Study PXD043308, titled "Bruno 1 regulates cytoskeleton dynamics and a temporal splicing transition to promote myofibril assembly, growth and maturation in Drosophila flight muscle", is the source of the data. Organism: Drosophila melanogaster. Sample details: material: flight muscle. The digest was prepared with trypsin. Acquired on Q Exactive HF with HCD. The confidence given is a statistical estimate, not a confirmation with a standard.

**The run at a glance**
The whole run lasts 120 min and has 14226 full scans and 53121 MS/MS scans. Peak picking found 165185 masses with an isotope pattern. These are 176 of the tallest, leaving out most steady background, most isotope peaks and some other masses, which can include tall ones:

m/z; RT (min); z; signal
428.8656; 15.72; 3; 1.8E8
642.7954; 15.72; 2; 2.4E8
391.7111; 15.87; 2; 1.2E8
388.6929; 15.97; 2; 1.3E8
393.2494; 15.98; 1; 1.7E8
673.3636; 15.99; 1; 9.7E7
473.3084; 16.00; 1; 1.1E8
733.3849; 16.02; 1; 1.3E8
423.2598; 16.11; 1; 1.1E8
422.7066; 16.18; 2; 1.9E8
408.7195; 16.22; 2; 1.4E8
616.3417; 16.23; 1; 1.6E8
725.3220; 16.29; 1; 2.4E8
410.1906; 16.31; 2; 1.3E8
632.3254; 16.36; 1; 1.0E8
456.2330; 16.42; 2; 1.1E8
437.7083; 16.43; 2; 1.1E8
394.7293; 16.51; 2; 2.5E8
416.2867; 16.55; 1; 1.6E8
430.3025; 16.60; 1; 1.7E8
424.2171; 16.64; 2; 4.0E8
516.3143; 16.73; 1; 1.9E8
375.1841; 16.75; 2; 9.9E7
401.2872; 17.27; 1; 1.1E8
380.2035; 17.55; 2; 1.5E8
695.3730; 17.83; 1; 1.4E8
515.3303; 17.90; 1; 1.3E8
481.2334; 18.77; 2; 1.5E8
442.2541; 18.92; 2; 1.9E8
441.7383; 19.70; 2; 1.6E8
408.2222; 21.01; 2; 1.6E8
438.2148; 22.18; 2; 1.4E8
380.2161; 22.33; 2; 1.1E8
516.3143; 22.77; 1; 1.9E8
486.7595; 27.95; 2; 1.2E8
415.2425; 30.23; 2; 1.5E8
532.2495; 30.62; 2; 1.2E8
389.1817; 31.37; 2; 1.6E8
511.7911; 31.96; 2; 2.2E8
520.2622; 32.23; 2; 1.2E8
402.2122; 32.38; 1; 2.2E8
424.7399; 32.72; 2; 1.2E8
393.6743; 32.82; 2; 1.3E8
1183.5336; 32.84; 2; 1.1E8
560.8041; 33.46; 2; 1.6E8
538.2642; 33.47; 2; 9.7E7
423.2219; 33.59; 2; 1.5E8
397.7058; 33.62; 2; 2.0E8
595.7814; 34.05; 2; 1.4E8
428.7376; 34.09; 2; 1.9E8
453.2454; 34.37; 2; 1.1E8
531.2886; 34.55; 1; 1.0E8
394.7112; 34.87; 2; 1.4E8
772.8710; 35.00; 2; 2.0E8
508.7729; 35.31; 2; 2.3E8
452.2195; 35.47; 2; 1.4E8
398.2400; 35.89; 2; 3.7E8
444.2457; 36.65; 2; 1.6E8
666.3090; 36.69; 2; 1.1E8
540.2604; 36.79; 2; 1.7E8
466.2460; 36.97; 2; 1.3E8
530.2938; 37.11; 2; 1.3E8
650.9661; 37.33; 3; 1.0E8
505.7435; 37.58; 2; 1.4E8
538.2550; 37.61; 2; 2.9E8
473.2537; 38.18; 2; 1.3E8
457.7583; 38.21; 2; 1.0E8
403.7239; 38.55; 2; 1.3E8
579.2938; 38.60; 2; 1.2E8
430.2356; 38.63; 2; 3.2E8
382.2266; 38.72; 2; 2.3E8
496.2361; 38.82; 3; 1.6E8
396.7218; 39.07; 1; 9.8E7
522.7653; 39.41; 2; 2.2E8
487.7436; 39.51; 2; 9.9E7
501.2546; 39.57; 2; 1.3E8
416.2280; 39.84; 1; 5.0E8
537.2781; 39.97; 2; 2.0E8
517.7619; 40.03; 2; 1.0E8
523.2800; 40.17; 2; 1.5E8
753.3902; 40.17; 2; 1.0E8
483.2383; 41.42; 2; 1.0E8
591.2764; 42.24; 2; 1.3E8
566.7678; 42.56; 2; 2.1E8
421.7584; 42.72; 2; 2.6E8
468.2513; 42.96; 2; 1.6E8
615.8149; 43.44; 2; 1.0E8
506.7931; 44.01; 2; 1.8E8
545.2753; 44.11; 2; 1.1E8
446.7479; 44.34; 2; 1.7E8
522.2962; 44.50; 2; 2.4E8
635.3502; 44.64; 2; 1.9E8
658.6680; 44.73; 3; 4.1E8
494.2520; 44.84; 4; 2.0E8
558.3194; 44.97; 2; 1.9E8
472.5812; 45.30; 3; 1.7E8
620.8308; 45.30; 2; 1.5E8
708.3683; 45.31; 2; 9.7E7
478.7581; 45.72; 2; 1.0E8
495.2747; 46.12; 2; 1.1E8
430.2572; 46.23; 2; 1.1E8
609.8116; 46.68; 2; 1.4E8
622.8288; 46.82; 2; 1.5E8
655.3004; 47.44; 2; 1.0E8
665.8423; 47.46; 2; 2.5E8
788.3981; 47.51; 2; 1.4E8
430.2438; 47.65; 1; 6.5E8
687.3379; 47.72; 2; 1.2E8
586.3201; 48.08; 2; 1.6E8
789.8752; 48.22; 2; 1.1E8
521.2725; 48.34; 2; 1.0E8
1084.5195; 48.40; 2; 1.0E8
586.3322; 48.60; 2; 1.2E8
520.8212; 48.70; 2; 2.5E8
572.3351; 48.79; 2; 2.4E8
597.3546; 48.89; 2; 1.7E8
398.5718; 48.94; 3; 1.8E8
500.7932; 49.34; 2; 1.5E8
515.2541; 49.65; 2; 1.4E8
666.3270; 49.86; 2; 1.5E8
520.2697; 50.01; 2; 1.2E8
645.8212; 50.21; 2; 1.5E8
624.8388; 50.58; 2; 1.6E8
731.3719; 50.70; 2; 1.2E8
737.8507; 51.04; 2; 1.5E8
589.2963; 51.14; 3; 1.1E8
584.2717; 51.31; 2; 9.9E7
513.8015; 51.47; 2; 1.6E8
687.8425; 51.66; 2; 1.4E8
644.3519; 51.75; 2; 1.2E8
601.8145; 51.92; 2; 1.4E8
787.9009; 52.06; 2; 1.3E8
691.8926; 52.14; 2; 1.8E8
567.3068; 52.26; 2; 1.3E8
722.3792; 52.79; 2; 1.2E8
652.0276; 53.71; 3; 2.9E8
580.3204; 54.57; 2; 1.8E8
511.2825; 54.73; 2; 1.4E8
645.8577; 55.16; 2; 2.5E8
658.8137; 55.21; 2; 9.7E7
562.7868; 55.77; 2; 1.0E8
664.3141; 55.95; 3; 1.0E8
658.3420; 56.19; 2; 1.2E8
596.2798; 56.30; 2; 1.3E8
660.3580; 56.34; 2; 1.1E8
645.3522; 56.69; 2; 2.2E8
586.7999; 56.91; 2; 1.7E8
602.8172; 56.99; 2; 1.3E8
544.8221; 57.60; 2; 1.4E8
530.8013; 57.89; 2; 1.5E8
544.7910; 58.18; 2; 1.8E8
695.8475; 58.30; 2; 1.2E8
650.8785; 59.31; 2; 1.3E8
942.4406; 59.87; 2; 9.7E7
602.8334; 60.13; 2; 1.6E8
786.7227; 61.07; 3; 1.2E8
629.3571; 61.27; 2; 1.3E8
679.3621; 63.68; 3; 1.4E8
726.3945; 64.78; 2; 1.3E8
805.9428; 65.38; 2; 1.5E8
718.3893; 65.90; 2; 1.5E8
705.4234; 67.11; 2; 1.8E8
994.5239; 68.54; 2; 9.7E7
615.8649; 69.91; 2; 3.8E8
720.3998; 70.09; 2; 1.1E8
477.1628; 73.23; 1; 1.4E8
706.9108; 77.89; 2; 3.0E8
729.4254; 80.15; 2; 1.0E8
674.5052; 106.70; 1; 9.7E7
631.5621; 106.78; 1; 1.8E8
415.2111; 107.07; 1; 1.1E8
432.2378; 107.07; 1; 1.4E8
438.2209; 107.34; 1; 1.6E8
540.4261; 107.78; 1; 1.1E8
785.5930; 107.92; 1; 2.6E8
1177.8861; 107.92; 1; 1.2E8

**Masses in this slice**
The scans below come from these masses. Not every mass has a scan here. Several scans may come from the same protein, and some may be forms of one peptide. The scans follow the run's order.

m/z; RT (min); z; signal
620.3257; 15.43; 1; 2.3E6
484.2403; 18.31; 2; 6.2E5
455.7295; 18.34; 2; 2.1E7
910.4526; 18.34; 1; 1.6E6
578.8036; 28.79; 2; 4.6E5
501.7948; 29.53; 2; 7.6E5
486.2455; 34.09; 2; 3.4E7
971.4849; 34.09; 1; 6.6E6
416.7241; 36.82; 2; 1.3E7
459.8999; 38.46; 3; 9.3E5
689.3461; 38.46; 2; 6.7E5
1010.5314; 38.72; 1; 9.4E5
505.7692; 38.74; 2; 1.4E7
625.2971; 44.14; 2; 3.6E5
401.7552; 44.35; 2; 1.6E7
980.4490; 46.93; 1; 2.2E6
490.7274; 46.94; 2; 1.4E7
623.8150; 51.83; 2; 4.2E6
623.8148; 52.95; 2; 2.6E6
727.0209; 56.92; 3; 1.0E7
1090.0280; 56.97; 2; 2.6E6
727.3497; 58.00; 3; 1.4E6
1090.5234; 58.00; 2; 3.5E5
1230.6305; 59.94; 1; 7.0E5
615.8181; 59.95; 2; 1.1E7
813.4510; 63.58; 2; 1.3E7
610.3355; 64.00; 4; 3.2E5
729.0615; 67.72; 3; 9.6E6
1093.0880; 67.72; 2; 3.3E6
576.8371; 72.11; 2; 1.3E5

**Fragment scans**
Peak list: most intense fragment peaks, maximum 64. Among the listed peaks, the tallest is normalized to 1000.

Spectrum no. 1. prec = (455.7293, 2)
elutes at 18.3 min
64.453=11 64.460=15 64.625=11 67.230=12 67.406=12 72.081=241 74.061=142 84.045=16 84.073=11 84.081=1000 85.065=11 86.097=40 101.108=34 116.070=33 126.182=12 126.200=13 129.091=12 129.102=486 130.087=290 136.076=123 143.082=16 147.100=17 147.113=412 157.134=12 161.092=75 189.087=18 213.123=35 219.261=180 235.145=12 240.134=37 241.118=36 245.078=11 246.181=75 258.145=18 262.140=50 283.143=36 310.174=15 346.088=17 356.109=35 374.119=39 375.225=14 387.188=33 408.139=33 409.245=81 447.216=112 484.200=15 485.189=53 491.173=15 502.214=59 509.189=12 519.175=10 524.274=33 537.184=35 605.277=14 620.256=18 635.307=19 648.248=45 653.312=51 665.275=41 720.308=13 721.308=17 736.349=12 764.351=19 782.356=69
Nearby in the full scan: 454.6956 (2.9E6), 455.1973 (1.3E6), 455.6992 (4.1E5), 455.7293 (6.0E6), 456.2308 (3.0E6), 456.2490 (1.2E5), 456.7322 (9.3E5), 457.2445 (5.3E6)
Suggested sequence: KEEDYVK
Confidence: 99%
Alternatives: none
Protein: Trehalose 6-phosphate phosphatase (Tppl, Q9VM18)
What each peak is: 72.08 is imm V, 84.05 is imm E-18, 84.08 is imm K-17, 101.11 is a1, 129.10 is y1-18, 130.09 is y1-17, 136.08 is imm Y, 147.11 is y1, 240.13 is b2-18, 241.12 is b2-17, 245.08 is int(ED), 246.18 is y2, 258.15 is b2, 356.11 is int(EED-18), 374.12 is int(EED), 387.19 is b3, 408.14 is int(EDY), 409.25 is y3, 447.22 is precursor-17^2+, 484.20 is b4-18, 485.19 is b4-17, 502.21 is b4, 524.27 is y4, 537.18 is int(EEDY), 635.31 is y5-18, 648.25 is b5-17, 653.31 is y5, 665.28 is b5, 736.35 is a6, 764.35 is b6, 782.36 is y6

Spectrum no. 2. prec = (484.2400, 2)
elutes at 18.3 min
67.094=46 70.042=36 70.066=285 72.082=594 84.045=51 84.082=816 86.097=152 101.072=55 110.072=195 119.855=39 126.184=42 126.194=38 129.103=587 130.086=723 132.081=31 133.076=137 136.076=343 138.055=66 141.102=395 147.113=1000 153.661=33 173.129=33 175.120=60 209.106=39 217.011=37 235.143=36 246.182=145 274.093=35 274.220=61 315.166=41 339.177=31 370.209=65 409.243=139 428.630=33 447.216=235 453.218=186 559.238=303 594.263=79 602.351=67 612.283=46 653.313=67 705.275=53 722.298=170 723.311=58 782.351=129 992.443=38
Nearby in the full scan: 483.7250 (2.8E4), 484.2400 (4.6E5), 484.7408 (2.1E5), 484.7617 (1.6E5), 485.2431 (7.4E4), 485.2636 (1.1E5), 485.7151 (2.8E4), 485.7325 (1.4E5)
Suggested sequence: K[Carbamidomethyl]EEDYVK
Confidence: 40%
Alternatives: [Carbamidomethyl]-KEEDYVK (15%); none of these (45%)
Positional isomers that this scan does not fully resolve.
Protein: Trehalose 6-phosphate phosphatase (Tppl, Q9VM18), if the peptide is right
What each peak is, taking the likeliest candidate: 72.08 is imm V, 84.05 is imm E-18, 84.08 is imm K-17, 129.10 is y1-18, 130.09 is y1-17, 136.08 is imm Y, 147.11 is y1, 246.18 is y2, 315.17 is b2, 409.24 is y3, 559.24 is b4, 653.31 is y5, 705.28 is b5-17, 722.30 is b5, 782.35 is y6

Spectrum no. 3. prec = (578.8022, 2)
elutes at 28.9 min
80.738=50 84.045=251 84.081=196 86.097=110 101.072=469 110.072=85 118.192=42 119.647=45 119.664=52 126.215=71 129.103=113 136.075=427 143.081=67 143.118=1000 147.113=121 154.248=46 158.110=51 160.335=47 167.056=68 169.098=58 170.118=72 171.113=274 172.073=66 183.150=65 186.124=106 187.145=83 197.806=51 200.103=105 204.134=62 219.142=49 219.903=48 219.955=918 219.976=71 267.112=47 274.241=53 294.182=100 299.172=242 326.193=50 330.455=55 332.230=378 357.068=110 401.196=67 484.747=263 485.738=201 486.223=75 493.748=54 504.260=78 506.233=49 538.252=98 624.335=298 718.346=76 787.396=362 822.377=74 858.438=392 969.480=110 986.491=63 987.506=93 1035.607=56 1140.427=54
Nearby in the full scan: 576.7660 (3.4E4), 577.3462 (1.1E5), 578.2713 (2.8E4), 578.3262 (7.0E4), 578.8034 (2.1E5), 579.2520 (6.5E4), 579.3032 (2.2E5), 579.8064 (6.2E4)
Suggested sequence: AVQAYYEK[Carbamidomethyl]K
Confidence: 75%
Alternatives: none of these (25%)
Protein: Trehalose 6-phosphate phosphatase (Tppl, Q9VM18), if the peptide is right
What each peak is: 84.05 is imm E-18, 84.08 is imm K-17, 101.07 is imm Q, 129.10 is y1-18, 136.08 is imm Y, 143.12 is a2, 147.11 is y1, 171.11 is b2, 200.10 is int(QA), 299.17 is b3, 332.23 is y2, 484.75 is y7-18^2+, 493.75 is y7^2+, 624.34 is y4, 787.40 is y5, 858.44 is y6, 986.49 is y7

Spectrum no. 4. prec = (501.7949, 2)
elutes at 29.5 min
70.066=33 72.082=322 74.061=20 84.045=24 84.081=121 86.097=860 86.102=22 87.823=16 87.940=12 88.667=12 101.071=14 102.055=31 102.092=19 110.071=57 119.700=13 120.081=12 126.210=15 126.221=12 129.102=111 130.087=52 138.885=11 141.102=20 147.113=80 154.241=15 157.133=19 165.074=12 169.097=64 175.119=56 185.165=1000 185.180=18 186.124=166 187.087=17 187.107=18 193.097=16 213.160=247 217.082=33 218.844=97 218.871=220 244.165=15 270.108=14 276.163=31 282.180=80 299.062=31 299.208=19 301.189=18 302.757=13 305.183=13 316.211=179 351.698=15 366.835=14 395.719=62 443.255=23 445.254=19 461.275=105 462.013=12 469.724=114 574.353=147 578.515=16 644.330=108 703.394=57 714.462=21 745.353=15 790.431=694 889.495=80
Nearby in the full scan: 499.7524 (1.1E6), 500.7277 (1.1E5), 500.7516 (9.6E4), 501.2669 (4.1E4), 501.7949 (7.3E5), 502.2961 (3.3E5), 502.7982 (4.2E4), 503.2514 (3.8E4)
Suggested sequence: LVSELK[Carbamidomethyl]EK
Confidence: 65%
Alternatives: LVSELKE[Carbamidomethyl]K (10%); none of these (25%)
Positional isomers that this scan does not fully resolve.
Protein: Trehalose 6-phosphate phosphatase (Tppl, Q9VM18), if the peptide is right
What each peak is, taking the likeliest candidate: 72.08 is imm V, 84.05 is imm E-18, 84.08 is imm K-17, 86.10 is imm L/I, 102.06 is imm E, 129.10 is y1-18, 130.09 is y1-17, 147.11 is y1, 169.10 is int(VS-18), 185.17 is a2, 187.11 is int(VS), 213.16 is b2, 217.08 is int(SE), 282.18 is b3-18, 299.21 is int(LK[Carbamidomethyl]), 395.72 is y6^2+, 445.25 is y7^2+, 461.28 is y3, 574.35 is y4, 703.39 is y5, 790.43 is y6, 889.50 is y7

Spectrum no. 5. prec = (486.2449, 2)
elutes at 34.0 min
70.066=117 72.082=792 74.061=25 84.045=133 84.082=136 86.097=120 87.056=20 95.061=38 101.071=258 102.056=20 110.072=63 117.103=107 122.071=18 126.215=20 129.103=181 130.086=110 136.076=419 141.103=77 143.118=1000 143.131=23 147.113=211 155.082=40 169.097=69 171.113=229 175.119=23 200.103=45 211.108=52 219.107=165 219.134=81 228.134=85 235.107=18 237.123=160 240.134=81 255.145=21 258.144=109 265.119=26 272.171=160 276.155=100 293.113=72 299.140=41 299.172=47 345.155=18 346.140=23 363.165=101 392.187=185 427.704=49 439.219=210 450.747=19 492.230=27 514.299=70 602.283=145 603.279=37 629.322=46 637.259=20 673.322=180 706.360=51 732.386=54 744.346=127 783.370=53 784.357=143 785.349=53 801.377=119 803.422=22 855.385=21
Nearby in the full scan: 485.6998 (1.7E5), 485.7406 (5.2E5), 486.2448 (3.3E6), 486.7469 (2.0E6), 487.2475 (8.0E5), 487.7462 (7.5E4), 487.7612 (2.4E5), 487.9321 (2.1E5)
Suggested sequence: AVQAYYEK
Confidence: 99%
Alternatives: none
Protein: Trehalose 6-phosphate phosphatase (Tppl, Q9VM18)
What each peak is: 72.08 is imm V, 84.05 is imm E-18, 84.08 is imm K-17, 101.07 is imm Q, 102.06 is imm E, 129.10 is y1-18, 130.09 is y1-17, 136.08 is imm Y, 143.12 is a2, 147.11 is y1, 171.11 is b2, 200.10 is int(QA), 228.13 is int(VQ), 235.11 is int(AY), 258.14 is y2-18, 265.12 is int(YE-28), 276.16 is y2, 293.11 is int(YE), 299.17 is b3, 363.17 is int(QAY), 392.19 is y6-18^2+, 439.22 is y3, 602.28 is y4, 673.32 is y5, 783.37 is y6-18, 784.36 is y6-17, 801.38 is y6

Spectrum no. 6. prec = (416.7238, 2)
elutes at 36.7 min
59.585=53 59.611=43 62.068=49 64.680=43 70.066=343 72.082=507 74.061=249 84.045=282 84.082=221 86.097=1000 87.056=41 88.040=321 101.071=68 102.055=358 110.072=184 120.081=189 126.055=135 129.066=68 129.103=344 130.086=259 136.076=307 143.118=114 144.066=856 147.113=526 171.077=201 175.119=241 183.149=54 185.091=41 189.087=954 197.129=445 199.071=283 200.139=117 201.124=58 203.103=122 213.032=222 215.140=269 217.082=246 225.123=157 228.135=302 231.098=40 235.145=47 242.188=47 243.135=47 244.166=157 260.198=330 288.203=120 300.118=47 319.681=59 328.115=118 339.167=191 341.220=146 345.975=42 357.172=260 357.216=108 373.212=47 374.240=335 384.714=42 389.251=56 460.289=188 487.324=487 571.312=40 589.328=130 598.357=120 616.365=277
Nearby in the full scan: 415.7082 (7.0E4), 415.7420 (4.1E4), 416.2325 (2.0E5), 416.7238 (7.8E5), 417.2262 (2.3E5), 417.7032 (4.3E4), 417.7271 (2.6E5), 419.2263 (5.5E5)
Suggested sequence: DTEINIK
Confidence: 98%
Alternatives: none
Protein: Trehalose 6-phosphate phosphatase (Tppl, Q9VM18)
What each peak is: 74.06 is imm T, 84.05 is imm E-18, 84.08 is imm K-17, 86.10 is imm L/I, 87.06 is imm N, 88.04 is a1, 102.06 is imm E, 129.10 is y1-18, 130.09 is y1-17, 147.11 is y1, 189.09 is a2, 199.07 is b2-18, 200.14 is int(IN-28), 203.10 is int(TE-28), 215.14 is int(EI-28), 217.08 is b2, 225.12 is int(EI-18), 228.14 is int(IN), 231.10 is int(TE), 242.19 is y2-18, 243.14 is int(EI), 244.17 is y4^2+, 260.20 is y2, 328.12 is b3-18, 341.22 is int(INI), 357.22 is y3-17, 374.24 is y3, 487.32 is y4, 598.36 is y5-18, 616.37 is y5

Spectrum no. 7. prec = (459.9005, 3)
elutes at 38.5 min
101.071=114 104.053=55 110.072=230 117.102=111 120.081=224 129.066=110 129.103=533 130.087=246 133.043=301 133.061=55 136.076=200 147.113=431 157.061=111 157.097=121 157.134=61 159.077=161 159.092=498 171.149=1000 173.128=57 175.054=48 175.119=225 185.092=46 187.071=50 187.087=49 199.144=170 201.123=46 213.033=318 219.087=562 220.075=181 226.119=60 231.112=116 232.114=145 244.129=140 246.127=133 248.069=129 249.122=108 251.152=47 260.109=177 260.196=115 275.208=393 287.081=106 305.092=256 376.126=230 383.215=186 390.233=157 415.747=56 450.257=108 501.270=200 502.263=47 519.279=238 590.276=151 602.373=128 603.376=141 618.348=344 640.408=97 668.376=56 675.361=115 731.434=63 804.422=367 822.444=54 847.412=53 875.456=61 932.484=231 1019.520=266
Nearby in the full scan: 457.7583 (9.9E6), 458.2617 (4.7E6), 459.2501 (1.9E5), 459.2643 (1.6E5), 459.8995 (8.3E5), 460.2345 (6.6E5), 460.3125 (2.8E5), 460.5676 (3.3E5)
Suggested sequence: VVC[Carbamidomethyl]SGAWVEDKK
Confidence: 99%
Alternatives: none
Protein: Trehalose 6-phosphate phosphatase (Tppl, Q9VM18)
What each peak is: 101.07 is int(GA-28), 129.07 is int(GA), 129.10 is y1-18, 130.09 is y1-17, 133.04 is imm C(cam), 147.11 is y1, 159.09 is imm W, 171.15 is a2, 199.14 is b2, 220.08 is int(C[Carbamidomethyl]S-28), 244.13 is int(DK), 248.07 is int(C[Carbamidomethyl]S), 260.11 is int(VC[Carbamidomethyl]), 275.21 is y2, 287.08 is int(C[Carbamidomethyl]SG-18), 305.09 is int(C[Carbamidomethyl]SG), 376.13 is int(C[Carbamidomethyl]SGA), 390.23 is y3, 501.27 is y4-18, 519.28 is y4, 590.28 is y10^2+, 618.35 is y5, 804.42 is y6, 875.46 is y7, 932.48 is y8, 1019.52 is y9

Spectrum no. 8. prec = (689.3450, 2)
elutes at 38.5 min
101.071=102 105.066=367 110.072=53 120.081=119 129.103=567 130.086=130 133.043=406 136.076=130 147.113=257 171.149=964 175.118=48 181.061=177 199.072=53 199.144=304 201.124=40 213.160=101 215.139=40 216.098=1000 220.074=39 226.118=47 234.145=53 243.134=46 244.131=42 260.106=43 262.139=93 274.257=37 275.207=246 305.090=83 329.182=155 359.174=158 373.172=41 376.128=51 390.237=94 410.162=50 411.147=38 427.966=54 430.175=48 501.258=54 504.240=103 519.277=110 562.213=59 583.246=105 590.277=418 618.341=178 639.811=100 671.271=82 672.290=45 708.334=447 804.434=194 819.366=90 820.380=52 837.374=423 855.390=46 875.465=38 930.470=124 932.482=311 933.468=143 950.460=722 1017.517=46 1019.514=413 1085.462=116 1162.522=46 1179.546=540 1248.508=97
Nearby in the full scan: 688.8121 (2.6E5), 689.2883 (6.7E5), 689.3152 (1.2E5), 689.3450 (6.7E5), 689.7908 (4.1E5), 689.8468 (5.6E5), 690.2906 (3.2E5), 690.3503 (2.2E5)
Same neutral mass as scan 7, in a different charge state and at about the same time. Recurring here: that scan's y2, y3, y4, y5, y7, y8, y9 and y10^2+.
Suggested sequence: VVC[Carbamidomethyl]SGAWVEDKK
Confidence: 99%
Alternatives: none
Protein: Trehalose 6-phosphate phosphatase (Tppl, Q9VM18)
What each peak is: 129.10 is y1-18, 130.09 is y1-17, 133.04 is imm C(cam), 147.11 is y1, 171.15 is a2, 199.14 is b2, 216.10 is int(SGA), 244.13 is int(DK), 260.11 is int(VC[Carbamidomethyl]), 275.21 is y2, 305.09 is int(C[Carbamidomethyl]SG), 359.17 is b3, 373.17 is int(EDK), 376.13 is int(C[Carbamidomethyl]SGA), 390.24 is y3, 519.28 is y4, 590.28 is y10^2+, 618.34 is y5, 639.81 is y11^2+, 875.47 is y7, 932.48 is y8, 1019.51 is y9, 1085.46 is b10-18, 1162.52 is y10-17, 1179.55 is y10

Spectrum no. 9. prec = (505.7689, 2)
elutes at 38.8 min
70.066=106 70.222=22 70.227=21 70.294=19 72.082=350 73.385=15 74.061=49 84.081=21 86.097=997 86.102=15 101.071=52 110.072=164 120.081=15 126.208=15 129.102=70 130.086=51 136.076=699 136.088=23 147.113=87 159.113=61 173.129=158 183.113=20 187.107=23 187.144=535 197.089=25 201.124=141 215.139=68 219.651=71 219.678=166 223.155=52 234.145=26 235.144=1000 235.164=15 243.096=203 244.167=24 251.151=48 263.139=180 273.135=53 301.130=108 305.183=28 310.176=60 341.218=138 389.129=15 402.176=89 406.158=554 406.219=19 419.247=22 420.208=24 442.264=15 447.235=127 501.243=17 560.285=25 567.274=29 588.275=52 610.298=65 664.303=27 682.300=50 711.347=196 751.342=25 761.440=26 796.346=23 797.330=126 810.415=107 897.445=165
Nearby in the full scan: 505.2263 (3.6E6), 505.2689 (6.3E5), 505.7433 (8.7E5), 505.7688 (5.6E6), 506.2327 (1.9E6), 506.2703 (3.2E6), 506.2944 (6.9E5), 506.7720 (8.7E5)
Suggested sequence: ISVTYHYK
Confidence: 99%
Alternatives: none
Protein: Trehalose 6-phosphate phosphatase (Tppl, Q9VM18)
What each peak is: 72.08 is imm V, 74.06 is imm T, 84.08 is imm K-17, 86.10 is imm L/I, 110.07 is imm H, 129.10 is y1-18, 130.09 is y1-17, 136.08 is imm Y, 147.11 is y1, 159.11 is int(SV-28), 173.13 is a2, 183.11 is b2-18, 187.11 is int(SV), 201.12 is b2, 273.14 is int(YH-28), 301.13 is int(YH), 310.18 is y2, 402.18 is int(TYH), 447.24 is y3, 501.24 is int(VTYH), 610.30 is y4, 711.35 is y5, 810.42 is y6, 897.45 is y7

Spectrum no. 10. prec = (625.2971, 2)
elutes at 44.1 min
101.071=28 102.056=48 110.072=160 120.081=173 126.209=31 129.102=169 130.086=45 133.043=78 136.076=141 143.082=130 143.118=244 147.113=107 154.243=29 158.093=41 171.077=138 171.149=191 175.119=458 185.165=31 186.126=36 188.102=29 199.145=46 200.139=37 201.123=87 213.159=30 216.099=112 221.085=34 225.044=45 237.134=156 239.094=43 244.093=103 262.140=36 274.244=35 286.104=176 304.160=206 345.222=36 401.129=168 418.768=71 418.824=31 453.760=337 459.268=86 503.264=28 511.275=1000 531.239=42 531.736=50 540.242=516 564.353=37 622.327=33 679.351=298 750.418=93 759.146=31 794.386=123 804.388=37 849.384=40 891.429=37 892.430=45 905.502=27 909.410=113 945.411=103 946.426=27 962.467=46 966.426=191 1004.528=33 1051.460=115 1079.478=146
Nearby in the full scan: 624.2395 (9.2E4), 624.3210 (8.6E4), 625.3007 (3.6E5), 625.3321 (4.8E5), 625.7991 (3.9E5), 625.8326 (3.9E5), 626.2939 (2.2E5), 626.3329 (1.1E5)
Compared with scan 8, the neutral mass is about 128.10 Da lighter. Recurring here: that scan's b2 and y1. Moved by the same mass: that scan's y3 to 262.14 (y2 here), y8 to 804.39 (y7 here), y9 to 891.43 (y8 here), y10 to 1051.46 (y9 here).
Suggested sequence: VVC[Carbamidomethyl]SGAWVEDK
Confidence: 90%
Alternatives: none
Protein: Trehalose 6-phosphate phosphatase (Tppl, Q9VM18)
What each peak is: 102.06 is imm E, 129.10 is y1-18, 130.09 is y1-17, 133.04 is imm C(cam), 147.11 is y1, 171.15 is a2, 199.15 is b2, 262.14 is y2, 804.39 is y7, 891.43 is y8, 1051.46 is y9

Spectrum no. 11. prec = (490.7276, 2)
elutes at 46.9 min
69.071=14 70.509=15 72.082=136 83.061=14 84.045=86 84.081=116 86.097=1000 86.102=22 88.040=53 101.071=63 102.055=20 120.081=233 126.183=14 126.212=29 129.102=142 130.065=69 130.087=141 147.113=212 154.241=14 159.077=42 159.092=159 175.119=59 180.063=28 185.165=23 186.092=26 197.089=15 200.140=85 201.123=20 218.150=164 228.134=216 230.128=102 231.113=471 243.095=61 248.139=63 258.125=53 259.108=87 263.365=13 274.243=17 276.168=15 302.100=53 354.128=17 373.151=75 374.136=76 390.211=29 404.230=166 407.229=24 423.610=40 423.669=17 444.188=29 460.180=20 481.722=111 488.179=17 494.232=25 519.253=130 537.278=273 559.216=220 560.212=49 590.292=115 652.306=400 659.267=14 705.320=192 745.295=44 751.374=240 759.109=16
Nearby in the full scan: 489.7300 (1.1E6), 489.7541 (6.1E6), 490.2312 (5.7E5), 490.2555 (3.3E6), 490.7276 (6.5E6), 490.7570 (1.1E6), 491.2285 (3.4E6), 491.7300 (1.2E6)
Suggested sequence: QFDADWAK
Confidence: 99%
Alternatives: none
Protein: Trehalose 6-phosphate phosphatase (Tppl, Q9VM18)
What each peak is: 84.05 is imm Q-17, 84.08 is imm K-17, 88.04 is imm D, 101.07 is a1, 120.08 is imm F, 129.10 is y1-18, 130.09 is y1-17, 147.11 is y1, 159.09 is imm W, 200.14 is y2-18, 201.12 is y2-17, 218.15 is y2, 248.14 is a2, 258.13 is b2-18, 259.11 is b2-17, 302.10 is int(DAD), 373.15 is b3-18, 374.14 is b3-17, 404.23 is y3, 444.19 is b4-18, 481.72 is precursor-18^2+, 488.18 is int(DADW), 519.25 is y4, 559.22 is b5-18, 590.29 is y5, 705.32 is y6, 745.30 is b6-18

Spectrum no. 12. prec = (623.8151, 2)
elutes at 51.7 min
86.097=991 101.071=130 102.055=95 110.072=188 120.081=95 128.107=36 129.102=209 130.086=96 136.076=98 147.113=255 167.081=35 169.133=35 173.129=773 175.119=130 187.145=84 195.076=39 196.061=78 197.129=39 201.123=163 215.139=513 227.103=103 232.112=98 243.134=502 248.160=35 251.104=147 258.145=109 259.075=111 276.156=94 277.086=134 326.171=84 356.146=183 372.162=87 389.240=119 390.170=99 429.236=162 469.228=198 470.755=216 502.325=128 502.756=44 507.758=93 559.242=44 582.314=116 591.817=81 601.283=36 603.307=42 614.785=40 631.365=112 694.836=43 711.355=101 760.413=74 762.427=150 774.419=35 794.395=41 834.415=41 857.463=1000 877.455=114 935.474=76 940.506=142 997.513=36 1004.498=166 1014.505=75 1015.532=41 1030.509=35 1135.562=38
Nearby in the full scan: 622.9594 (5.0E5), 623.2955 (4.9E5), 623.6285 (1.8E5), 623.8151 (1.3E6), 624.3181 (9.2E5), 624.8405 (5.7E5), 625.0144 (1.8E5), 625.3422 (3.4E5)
Suggested sequence: IEM[Oxidation]PEELLEK
Confidence: 99%
Alternatives: none
Protein: Trehalose 6-phosphate phosphatase (Tppl, Q9VM18)
What each peak is: 86.10 is imm L/I, 102.06 is imm E, 129.10 is y1-18, 130.09 is y1-17, 147.11 is y1, 215.14 is a2, 227.10 is int(PE), 243.13 is b2, 258.15 is y2-18, 259.08 is int(EM[Oxidation]-18), 276.16 is y2, 277.09 is int(EM[Oxidation]), 326.17 is b3-64, 356.15 is int(PEE), 372.16 is b3-18, 389.24 is y3, 390.17 is b3, 429.24 is y7^2+, 469.23 is int(PEEL), 470.76 is y8-64^2+, 502.33 is y4, 502.76 is y8^2+, 582.31 is int(PEELL), 591.82 is precursor-64^2+, 631.37 is y5, 711.36 is int(PEELLE), 760.41 is y6, 794.40 is b7-64, 857.46 is y7, 940.51 is y8-64, 1004.50 is y8

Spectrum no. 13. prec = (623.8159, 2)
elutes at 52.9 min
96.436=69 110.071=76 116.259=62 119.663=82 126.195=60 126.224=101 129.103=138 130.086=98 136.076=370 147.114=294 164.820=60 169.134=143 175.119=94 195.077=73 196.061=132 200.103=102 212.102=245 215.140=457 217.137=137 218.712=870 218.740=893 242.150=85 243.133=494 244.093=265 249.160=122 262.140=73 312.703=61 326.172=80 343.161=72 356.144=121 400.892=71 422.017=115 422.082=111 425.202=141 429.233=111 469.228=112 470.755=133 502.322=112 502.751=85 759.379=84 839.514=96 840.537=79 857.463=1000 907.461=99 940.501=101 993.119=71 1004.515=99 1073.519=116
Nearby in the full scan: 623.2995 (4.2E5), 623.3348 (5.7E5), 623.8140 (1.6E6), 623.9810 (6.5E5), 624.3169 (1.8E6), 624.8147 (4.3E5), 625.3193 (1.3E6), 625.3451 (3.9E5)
The same precursor as scan 12. Shared peaks include that scan's b2, y1, y4, y7, y7^2+ and y8^2+.
Suggested sequence: IEM[Oxidation]PEELLEK
Confidence: 90%
Alternatives: none
Protein: Trehalose 6-phosphate phosphatase (Tppl, Q9VM18)
What each peak is: 129.10 is y1-18, 130.09 is y1-17, 147.11 is y1, 215.14 is a2, 243.13 is b2, 326.17 is b3-64, 356.14 is int(PEE), 429.23 is y7^2+, 469.23 is int(PEEL), 470.76 is y8-64^2+, 502.32 is y4, 502.75 is y8^2+, 857.46 is y7, 940.50 is y8-64

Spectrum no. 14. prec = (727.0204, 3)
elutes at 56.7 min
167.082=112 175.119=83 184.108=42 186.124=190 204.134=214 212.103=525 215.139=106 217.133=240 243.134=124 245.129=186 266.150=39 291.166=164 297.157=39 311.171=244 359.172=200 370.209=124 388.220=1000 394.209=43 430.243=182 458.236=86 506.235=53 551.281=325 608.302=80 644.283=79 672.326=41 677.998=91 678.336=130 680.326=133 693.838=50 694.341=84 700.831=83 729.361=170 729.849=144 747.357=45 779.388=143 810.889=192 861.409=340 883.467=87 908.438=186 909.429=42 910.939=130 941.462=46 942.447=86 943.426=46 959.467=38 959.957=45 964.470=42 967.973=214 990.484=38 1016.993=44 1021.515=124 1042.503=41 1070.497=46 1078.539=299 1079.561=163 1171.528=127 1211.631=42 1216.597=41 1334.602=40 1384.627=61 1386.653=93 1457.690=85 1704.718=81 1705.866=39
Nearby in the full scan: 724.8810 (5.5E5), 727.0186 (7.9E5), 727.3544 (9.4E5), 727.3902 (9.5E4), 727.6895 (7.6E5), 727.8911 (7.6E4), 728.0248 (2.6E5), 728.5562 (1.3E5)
Suggested sequence: FPNVTYAGNHGLEVEYPSGK
Confidence: 99%
Alternatives: none
Protein: Trehalose 6-phosphate phosphatase (Tppl, Q9VM18)
What each peak is: 184.11 is int(PN-28), 186.12 is y2-18, 204.13 is y2, 212.10 is int(PN), 215.14 is int(LE-28), 217.13 is a2, 243.13 is int(LE), 245.13 is b2, 291.17 is y3, 311.17 is int(PNV), 359.17 is b3, 370.21 is y4-18, 388.22 is y4, 430.24 is a4, 458.24 is b4, 551.28 is y5, 608.30 is y11^2+, 678.00 is y19^3+, 678.34 is y19^3+ isotope, 680.33 is y6, 693.84 is y13^2+, 694.34 is y13^2+ isotope, 700.83 is b13^2+, 729.36 is y14^2+, 779.39 is y7, 810.89 is y15^2+, 861.41 is y16^2+, 908.44 is y8, 910.94 is y17^2+, 959.47 is y18-17^2+, 964.47 is b9, 967.97 is y18^2+, 1016.99 is b19^2+, 1021.52 is y9, 1078.54 is y10, 1386.65 is y13, 1457.69 is y14

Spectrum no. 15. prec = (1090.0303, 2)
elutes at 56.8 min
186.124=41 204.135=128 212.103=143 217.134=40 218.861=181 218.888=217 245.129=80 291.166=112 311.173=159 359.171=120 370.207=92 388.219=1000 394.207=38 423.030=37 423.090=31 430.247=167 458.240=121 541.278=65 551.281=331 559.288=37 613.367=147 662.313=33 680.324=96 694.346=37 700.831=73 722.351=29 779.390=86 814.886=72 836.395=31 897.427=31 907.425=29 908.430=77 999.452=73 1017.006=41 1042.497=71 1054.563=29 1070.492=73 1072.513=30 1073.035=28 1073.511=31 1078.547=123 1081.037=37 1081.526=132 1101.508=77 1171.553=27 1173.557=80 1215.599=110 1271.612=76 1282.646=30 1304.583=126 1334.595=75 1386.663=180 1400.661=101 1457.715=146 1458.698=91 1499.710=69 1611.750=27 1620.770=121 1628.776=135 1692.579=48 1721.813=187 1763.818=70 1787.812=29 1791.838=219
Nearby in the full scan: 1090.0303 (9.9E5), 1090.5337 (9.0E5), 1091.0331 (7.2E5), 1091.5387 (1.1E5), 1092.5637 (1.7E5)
Same neutral mass as scan 14, at another charge and at about the same time. Recurring here: scan 14's y4, y5, y6, y7, y8, y10, y13 and y14.
Suggested sequence: FPNVTYAGNHGLEVEYPSGK
Confidence: 99%
Alternatives: none
Protein: Trehalose 6-phosphate phosphatase (Tppl, Q9VM18)
What each peak is: 186.12 is y2-18, 204.14 is y2, 212.10 is int(PN), 217.13 is a2, 245.13 is b2, 291.17 is y3, 311.17 is int(PNV), 359.17 is b3, 370.21 is y4-18, 388.22 is y4, 430.25 is a4, 458.24 is b4, 541.28 is b5-18, 551.28 is y5, 559.29 is b5, 662.31 is y6-18, 680.32 is y6, 700.83 is b13^2+, 722.35 is b6, 779.39 is y7, 814.89 is b15^2+, 908.43 is y8, 1073.51 is a10, 1078.55 is y10, 1081.04 is precursor-18^2+, 1081.53 is precursor-17^2+, 1101.51 is b10, 1215.60 is y11, 1271.61 is b12, 1386.66 is y13, 1400.66 is b13, 1457.72 is y14, 1499.71 is b14, 1611.75 is b15-17, 1620.77 is y15, 1628.78 is b15, 1721.81 is y16, 1791.84 is b16

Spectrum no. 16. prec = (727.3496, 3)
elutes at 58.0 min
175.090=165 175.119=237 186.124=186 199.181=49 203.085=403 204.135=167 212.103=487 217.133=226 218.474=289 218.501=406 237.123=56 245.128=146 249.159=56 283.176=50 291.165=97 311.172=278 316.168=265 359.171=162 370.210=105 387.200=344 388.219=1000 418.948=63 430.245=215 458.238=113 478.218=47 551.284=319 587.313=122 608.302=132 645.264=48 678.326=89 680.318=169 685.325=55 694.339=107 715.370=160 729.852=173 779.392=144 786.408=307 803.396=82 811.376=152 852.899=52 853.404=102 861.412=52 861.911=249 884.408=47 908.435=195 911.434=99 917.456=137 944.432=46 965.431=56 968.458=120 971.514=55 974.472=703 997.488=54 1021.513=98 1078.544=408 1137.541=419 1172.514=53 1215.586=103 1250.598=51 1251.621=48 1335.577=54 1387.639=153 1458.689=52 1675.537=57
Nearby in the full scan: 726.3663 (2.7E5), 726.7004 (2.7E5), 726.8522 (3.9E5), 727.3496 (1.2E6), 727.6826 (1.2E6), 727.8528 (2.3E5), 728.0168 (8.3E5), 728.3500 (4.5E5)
Compared with scan 15, the neutral mass is about 0.98 Da heavier. Shared peaks include scan 15's y3, y4, y5, y6, y7, y8, y10 and y11. Shifted by that mass: that scan's y13 to 1387.64, y14 to 1458.69.
Suggested sequence: FPNVTYAGN[Deamidated]HGLEVEYPSGK
Confidence: 98%
Alternatives: none
Protein: Trehalose 6-phosphate phosphatase (Tppl, Q9VM18)
What each peak is: 186.12 is y2-18, 204.14 is y2, 212.10 is int(PN), 217.13 is a2, 245.13 is b2, 291.17 is y3, 311.17 is int(PNV), 359.17 is b3, 370.21 is y4-18, 388.22 is y4, 430.25 is a4, 458.24 is b4, 551.28 is y5, 608.30 is y11^2+, 678.33 is y19^3+, 680.32 is y6, 685.33 is y13-18^2+, 694.34 is y13^2+, 729.85 is y14^2+, 779.39 is y7, 811.38 is y15^2+, 852.90 is y16-18^2+, 853.40 is y16-17^2+, 861.91 is y16^2+, 908.44 is y8, 911.43 is y17^2+, 965.43 is b9, 968.46 is y18^2+, 1021.51 is y9, 1078.54 is y10, 1215.59 is y11, 1387.64 is y13, 1458.69 is y14

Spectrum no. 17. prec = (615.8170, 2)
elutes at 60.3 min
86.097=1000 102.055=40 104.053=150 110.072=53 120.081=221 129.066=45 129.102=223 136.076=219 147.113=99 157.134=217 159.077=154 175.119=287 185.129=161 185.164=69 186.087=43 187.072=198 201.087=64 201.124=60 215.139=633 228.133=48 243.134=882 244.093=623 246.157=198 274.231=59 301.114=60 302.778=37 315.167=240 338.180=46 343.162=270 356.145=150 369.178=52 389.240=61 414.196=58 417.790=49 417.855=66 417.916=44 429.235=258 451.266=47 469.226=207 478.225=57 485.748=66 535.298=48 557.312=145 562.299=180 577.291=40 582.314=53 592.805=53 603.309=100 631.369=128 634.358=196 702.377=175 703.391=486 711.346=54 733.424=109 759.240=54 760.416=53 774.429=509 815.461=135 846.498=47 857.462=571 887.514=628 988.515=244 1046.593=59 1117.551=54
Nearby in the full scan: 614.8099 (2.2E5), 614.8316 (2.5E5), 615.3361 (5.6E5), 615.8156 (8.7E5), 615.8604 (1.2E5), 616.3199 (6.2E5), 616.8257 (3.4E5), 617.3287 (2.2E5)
Against scan 12, the neutral mass is about 16.00 Da lighter. The peaks in common include scan 12's b2, y1, y3, y5, y6, y7 and y7^2+. Shifted by that mass: that scan's y8 to 988.52.
Suggested sequence: IEMPEELLEK
Confidence: 99%
Alternatives: none
Protein: Trehalose 6-phosphate phosphatase (Tppl, Q9VM18)
What each peak is: 86.10 is imm L/I, 102.06 is imm E, 104.05 is imm M, 129.10 is y1-18, 147.11 is y1, 215.14 is a2, 243.13 is b2, 356.15 is int(PEE), 389.24 is y3, 429.24 is y7^2+, 485.75 is y8-18^2+, 582.31 is int(PEELL), 631.37 is y5, 760.42 is y6, 857.46 is y7, 988.52 is y8, 1117.55 is y9
Probably co-isolated: DAGVIAGLQVMR, 2+, precursor 615.34. Ions: 175.12 is y1, 187.07 is b2, 244.09 is b3, 343.16 is b4, 703.39 is y6, 774.43 is y7, 887.51 is y8

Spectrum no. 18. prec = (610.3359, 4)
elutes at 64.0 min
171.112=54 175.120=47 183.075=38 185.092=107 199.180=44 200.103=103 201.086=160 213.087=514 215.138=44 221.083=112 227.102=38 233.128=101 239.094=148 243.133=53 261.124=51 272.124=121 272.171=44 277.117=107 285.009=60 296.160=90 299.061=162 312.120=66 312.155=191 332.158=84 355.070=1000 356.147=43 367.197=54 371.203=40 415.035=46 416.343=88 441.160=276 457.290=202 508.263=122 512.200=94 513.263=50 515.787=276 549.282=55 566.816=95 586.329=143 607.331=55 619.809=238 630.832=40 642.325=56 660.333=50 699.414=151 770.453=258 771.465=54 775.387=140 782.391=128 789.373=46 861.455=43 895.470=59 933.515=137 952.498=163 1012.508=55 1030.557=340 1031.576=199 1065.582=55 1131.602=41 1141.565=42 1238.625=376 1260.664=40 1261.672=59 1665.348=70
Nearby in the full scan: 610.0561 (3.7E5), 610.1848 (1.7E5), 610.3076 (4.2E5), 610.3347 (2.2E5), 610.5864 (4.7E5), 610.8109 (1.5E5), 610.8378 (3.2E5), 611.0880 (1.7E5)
Suggested sequence: GLIQAHGFQLIETPYALEGKPR
Confidence: 99%
Alternatives: none
Protein: Trehalose 6-phosphate phosphatase (Tppl, Q9VM18)
What each peak is: 171.11 is b2, 175.12 is y1, 272.17 is y2, 332.16 is int(PYA), 457.29 is y4, 515.79 is y9^2+, 586.33 is y5, 630.83 is y11^2+, 699.41 is y6, 770.45 is y7, 861.46 is b16-18^2+, 933.52 is y8, 952.50 is b9, 1030.56 is y9, 1065.58 is b10, 1131.60 is y10, 1260.66 is y11, 1261.67 is y11 isotope
Probably co-isolated: EAIAQFEVPDVPEEYIVHSHK, 4+, precursor 610.06. Ions: 201.09 is b2, 371.20 is y3, 508.26 is y4, 513.26 is b5, 607.33 is y5, 660.33 is b6, 789.37 is b7, 1141.57 is y9

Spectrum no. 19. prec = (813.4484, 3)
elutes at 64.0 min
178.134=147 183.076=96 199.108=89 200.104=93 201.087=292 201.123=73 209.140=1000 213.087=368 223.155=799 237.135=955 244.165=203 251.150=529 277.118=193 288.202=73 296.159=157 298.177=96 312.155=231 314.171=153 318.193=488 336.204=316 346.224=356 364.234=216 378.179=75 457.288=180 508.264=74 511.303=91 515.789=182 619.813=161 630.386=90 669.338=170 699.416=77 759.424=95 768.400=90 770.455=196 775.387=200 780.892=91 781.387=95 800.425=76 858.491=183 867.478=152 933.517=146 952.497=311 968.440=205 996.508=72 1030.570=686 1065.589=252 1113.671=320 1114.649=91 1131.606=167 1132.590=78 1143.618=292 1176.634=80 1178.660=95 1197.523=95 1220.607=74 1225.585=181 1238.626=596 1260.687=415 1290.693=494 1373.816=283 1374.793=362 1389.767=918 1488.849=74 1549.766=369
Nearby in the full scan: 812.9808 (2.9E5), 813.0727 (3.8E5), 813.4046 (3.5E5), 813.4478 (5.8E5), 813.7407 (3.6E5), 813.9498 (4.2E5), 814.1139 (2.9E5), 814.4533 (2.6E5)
The same neutral mass as scan 18, in a different charge state and at about the same time. Shared peaks include scan 18's b10, y4, y6, y7, y8, y9, y9^2+ and y10.
Suggested sequence: GLIQAHGFQLIETPYALEGKPR
Confidence: 90%
Alternatives: none
Protein: Trehalose 6-phosphate phosphatase (Tppl, Q9VM18)
What each peak is: 457.29 is y4, 515.79 is y9^2+, 699.42 is y6, 770.46 is y7, 933.52 is y8, 952.50 is b9, 1030.57 is y9, 1065.59 is b10, 1131.61 is y10, 1178.66 is b11, 1290.69 is b12-17
Probably co-isolated: HVVFGEVVEGLDVVK, 2+, precursor 813.45. Ions: 237.14 is b2, 336.20 is b3, 630.39 is y6, 669.34 is b6, 759.42 is y7, 768.40 is b7, 858.49 is y8, 867.48 is b8, 1389.77 is y13

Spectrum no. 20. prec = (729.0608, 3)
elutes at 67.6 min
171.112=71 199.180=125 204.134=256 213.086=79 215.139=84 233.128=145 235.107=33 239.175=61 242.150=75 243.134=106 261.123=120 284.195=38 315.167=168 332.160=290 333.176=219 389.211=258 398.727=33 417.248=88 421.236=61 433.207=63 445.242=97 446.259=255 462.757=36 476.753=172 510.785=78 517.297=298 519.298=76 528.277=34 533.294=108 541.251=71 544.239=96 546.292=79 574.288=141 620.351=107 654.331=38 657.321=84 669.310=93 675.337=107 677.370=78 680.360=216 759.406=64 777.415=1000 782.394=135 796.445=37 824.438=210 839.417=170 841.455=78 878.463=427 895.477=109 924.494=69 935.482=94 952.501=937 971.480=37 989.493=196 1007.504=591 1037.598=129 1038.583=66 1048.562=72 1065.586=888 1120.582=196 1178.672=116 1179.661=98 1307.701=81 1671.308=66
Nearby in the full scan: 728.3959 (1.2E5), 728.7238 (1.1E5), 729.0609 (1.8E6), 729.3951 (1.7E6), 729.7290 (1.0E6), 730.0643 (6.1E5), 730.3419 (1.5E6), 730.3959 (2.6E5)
Against scan 18, this peptide measures about 253.15 Da lighter. The peaks in common include that scan's b2, b9 and b10. Moved by the same mass: scan 18's y4 to 204.13 (y2 here), y5 to 333.18 (y3 here), y6 to 446.26 (y4 here), y7 to 517.30 (y5 here), y8 to 680.36 (y6 here).
Suggested sequence: GLIQAHGFQLIETPYALEGK
Confidence: 99%
Alternatives: none
Protein: Trehalose 6-phosphate phosphatase (Tppl, Q9VM18)
What each peak is: 171.11 is b2, 204.13 is y2, 215.14 is int(IE-28), 233.13 is int(PY-28), 235.11 is int(YA), 242.15 is int(IQ), 243.13 is int(IE), 261.12 is int(PY), 284.20 is b3, 315.17 is y3-18, 332.16 is int(PYA), 333.18 is y3, 389.21 is y7^2+, 433.21 is int(TPYA), 445.24 is int(PYAL), 446.26 is y4, 476.75 is b9^2+, 517.30 is y5, 533.29 is b10^2+, 574.29 is int(PYALE), 620.35 is b6, 677.37 is b7, 680.36 is y6, 759.41 is y7-18, 777.42 is y7, 796.45 is a8, 824.44 is b8, 878.46 is y8, 935.48 is b9-17, 952.50 is b9, 989.49 is y9-18, 1007.50 is y9, 1048.56 is b10-17, 1065.59 is b10, 1120.58 is y10, 1178.67 is b11, 1307.70 is b12

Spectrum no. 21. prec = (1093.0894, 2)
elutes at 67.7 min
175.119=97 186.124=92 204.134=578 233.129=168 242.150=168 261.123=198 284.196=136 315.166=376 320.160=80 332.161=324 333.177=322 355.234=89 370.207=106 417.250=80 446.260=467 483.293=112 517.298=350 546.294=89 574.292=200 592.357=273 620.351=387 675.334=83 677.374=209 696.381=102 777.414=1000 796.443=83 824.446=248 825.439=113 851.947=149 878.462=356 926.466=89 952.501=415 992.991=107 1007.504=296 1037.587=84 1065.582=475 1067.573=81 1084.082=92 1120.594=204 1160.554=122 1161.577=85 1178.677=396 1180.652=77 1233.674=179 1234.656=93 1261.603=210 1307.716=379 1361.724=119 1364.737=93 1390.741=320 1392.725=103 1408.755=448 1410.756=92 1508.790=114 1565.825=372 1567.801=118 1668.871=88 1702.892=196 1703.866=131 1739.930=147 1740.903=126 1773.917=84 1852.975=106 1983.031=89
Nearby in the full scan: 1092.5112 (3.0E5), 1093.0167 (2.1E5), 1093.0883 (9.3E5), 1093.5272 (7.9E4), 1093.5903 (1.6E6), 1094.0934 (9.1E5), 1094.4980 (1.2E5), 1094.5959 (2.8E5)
Same neutral mass as scan 20, in a different charge state and at about the same time. The peaks in common include scan 20's y2, y3, y4, y5, y7, y8, y9 and y10.
Suggested sequence: GLIQAHGFQLIETPYALEGK
Confidence: 99%
Alternatives: none
Protein: Trehalose 6-phosphate phosphatase (Tppl, Q9VM18)
What each peak is: 186.12 is y2-18, 204.13 is y2, 233.13 is int(PY-28), 242.15 is int(IQ), 261.12 is int(PY), 284.20 is b3, 315.17 is y3-18, 332.16 is int(PYA), 333.18 is y3, 355.23 is int(LIQ), 446.26 is y4, 483.29 is b5, 517.30 is y5, 592.36 is a6, 620.35 is b6, 677.37 is b7, 777.41 is y7, 796.44 is a8, 824.45 is b8, 851.95 is y15^2+, 878.46 is y8, 952.50 is b9, 1007.50 is y9, 1037.59 is a10, 1065.58 is b10, 1084.08 is precursor-18^2+, 1120.59 is y10, 1178.68 is b11, 1233.67 is y11, 1307.72 is b12, 1361.72 is y12, 1390.74 is b13-18, 1408.76 is b13, 1508.79 is y13, 1565.83 is y14, 1668.87 is b15, 1702.89 is y15, 1739.93 is b16, 1773.92 is y16, 1852.98 is b17

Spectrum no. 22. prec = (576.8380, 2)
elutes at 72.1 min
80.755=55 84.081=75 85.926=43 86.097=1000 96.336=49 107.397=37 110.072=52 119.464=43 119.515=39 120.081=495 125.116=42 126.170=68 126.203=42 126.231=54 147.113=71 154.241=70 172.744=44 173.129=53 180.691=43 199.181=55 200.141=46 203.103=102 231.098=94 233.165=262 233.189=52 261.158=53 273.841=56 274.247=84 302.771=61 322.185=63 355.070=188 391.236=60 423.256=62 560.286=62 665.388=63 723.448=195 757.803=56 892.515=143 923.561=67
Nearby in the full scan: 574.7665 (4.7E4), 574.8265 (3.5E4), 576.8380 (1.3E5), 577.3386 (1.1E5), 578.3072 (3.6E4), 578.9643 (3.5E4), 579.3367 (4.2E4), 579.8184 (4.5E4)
Suggested sequence: IFNLIEYIK
Confidence: 35%
Alternatives: none of these (65%)
Protein: RE15216p (Dmel\CG33217, Q8MS38), if the peptide is right
What each peak is: 84.08 is imm K-17, 86.10 is imm L/I, 120.08 is imm F, 147.11 is y1, 233.17 is a2, 261.16 is b2, 423.26 is y3, 665.39 is y5, 892.52 is y7

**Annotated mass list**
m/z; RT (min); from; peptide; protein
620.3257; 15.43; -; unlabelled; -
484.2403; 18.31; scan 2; K[Carbamidomethyl]EEDYVK (only a guess); Tppl, if the peptide is right
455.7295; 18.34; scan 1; KEEDYVK; Tppl
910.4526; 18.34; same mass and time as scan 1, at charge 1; KEEDYVK; Tppl
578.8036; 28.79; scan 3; AVQAYYEK[Carbamidomethyl]K (uncertain); Tppl, if the peptide is right
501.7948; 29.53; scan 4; LVSELK[Carbamidomethyl]EK (uncertain); Tppl, if the peptide is right
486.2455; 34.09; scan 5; AVQAYYEK; Tppl
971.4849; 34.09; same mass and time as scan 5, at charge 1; AVQAYYEK; Tppl
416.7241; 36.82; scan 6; DTEINIK; Tppl
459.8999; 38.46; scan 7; VVC[Carbamidomethyl]SGAWVEDKK; Tppl
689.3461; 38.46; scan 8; VVC[Carbamidomethyl]SGAWVEDKK; Tppl
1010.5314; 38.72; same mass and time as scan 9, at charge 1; ISVTYHYK; Tppl
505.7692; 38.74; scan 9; ISVTYHYK; Tppl
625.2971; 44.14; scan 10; VVC[Carbamidomethyl]SGAWVEDK; Tppl
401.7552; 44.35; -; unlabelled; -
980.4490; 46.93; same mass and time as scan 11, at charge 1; QFDADWAK; Tppl
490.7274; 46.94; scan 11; QFDADWAK; Tppl
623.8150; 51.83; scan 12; IEM[Oxidation]PEELLEK; Tppl
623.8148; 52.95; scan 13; IEM[Oxidation]PEELLEK; Tppl
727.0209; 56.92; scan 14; FPNVTYAGNHGLEVEYPSGK; Tppl
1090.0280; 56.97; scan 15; FPNVTYAGNHGLEVEYPSGK; Tppl
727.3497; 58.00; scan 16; FPNVTYAGN[Deamidated]HGLEVEYPSGK; Tppl
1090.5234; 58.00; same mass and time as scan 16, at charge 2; FPNVTYAGN[Deamidated]HGLEVEYPSGK; Tppl
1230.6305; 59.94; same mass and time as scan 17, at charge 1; IEMPEELLEK; Tppl
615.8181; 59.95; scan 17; IEMPEELLEK; Tppl
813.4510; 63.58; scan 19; GLIQAHGFQLIETPYALEGKPR; Tppl
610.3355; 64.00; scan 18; GLIQAHGFQLIETPYALEGKPR; Tppl
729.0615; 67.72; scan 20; GLIQAHGFQLIETPYALEGK; Tppl
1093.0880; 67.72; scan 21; GLIQAHGFQLIETPYALEGK; Tppl
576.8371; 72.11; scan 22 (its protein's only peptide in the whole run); IFNLIEYIK (only a guess); RE15216p (Q8MS38), if the peptide is right (rests on one peptide)

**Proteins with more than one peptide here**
- Scans 1, 5, 6, 7, 8, 9, 10, 11, 12, 13, 14, 15, 16, 17, 18, 19, 20 and 21: 11 peptides of Trehalose 6-phosphate phosphatase (Tppl, Q9VM18). These scans cover residues 12-18, 54-60, 87-106, 110-119, 131-150, 166-187, 203-210 and 265-272 of its 276 residues. Scans 2, 3 and 4 may belong here too.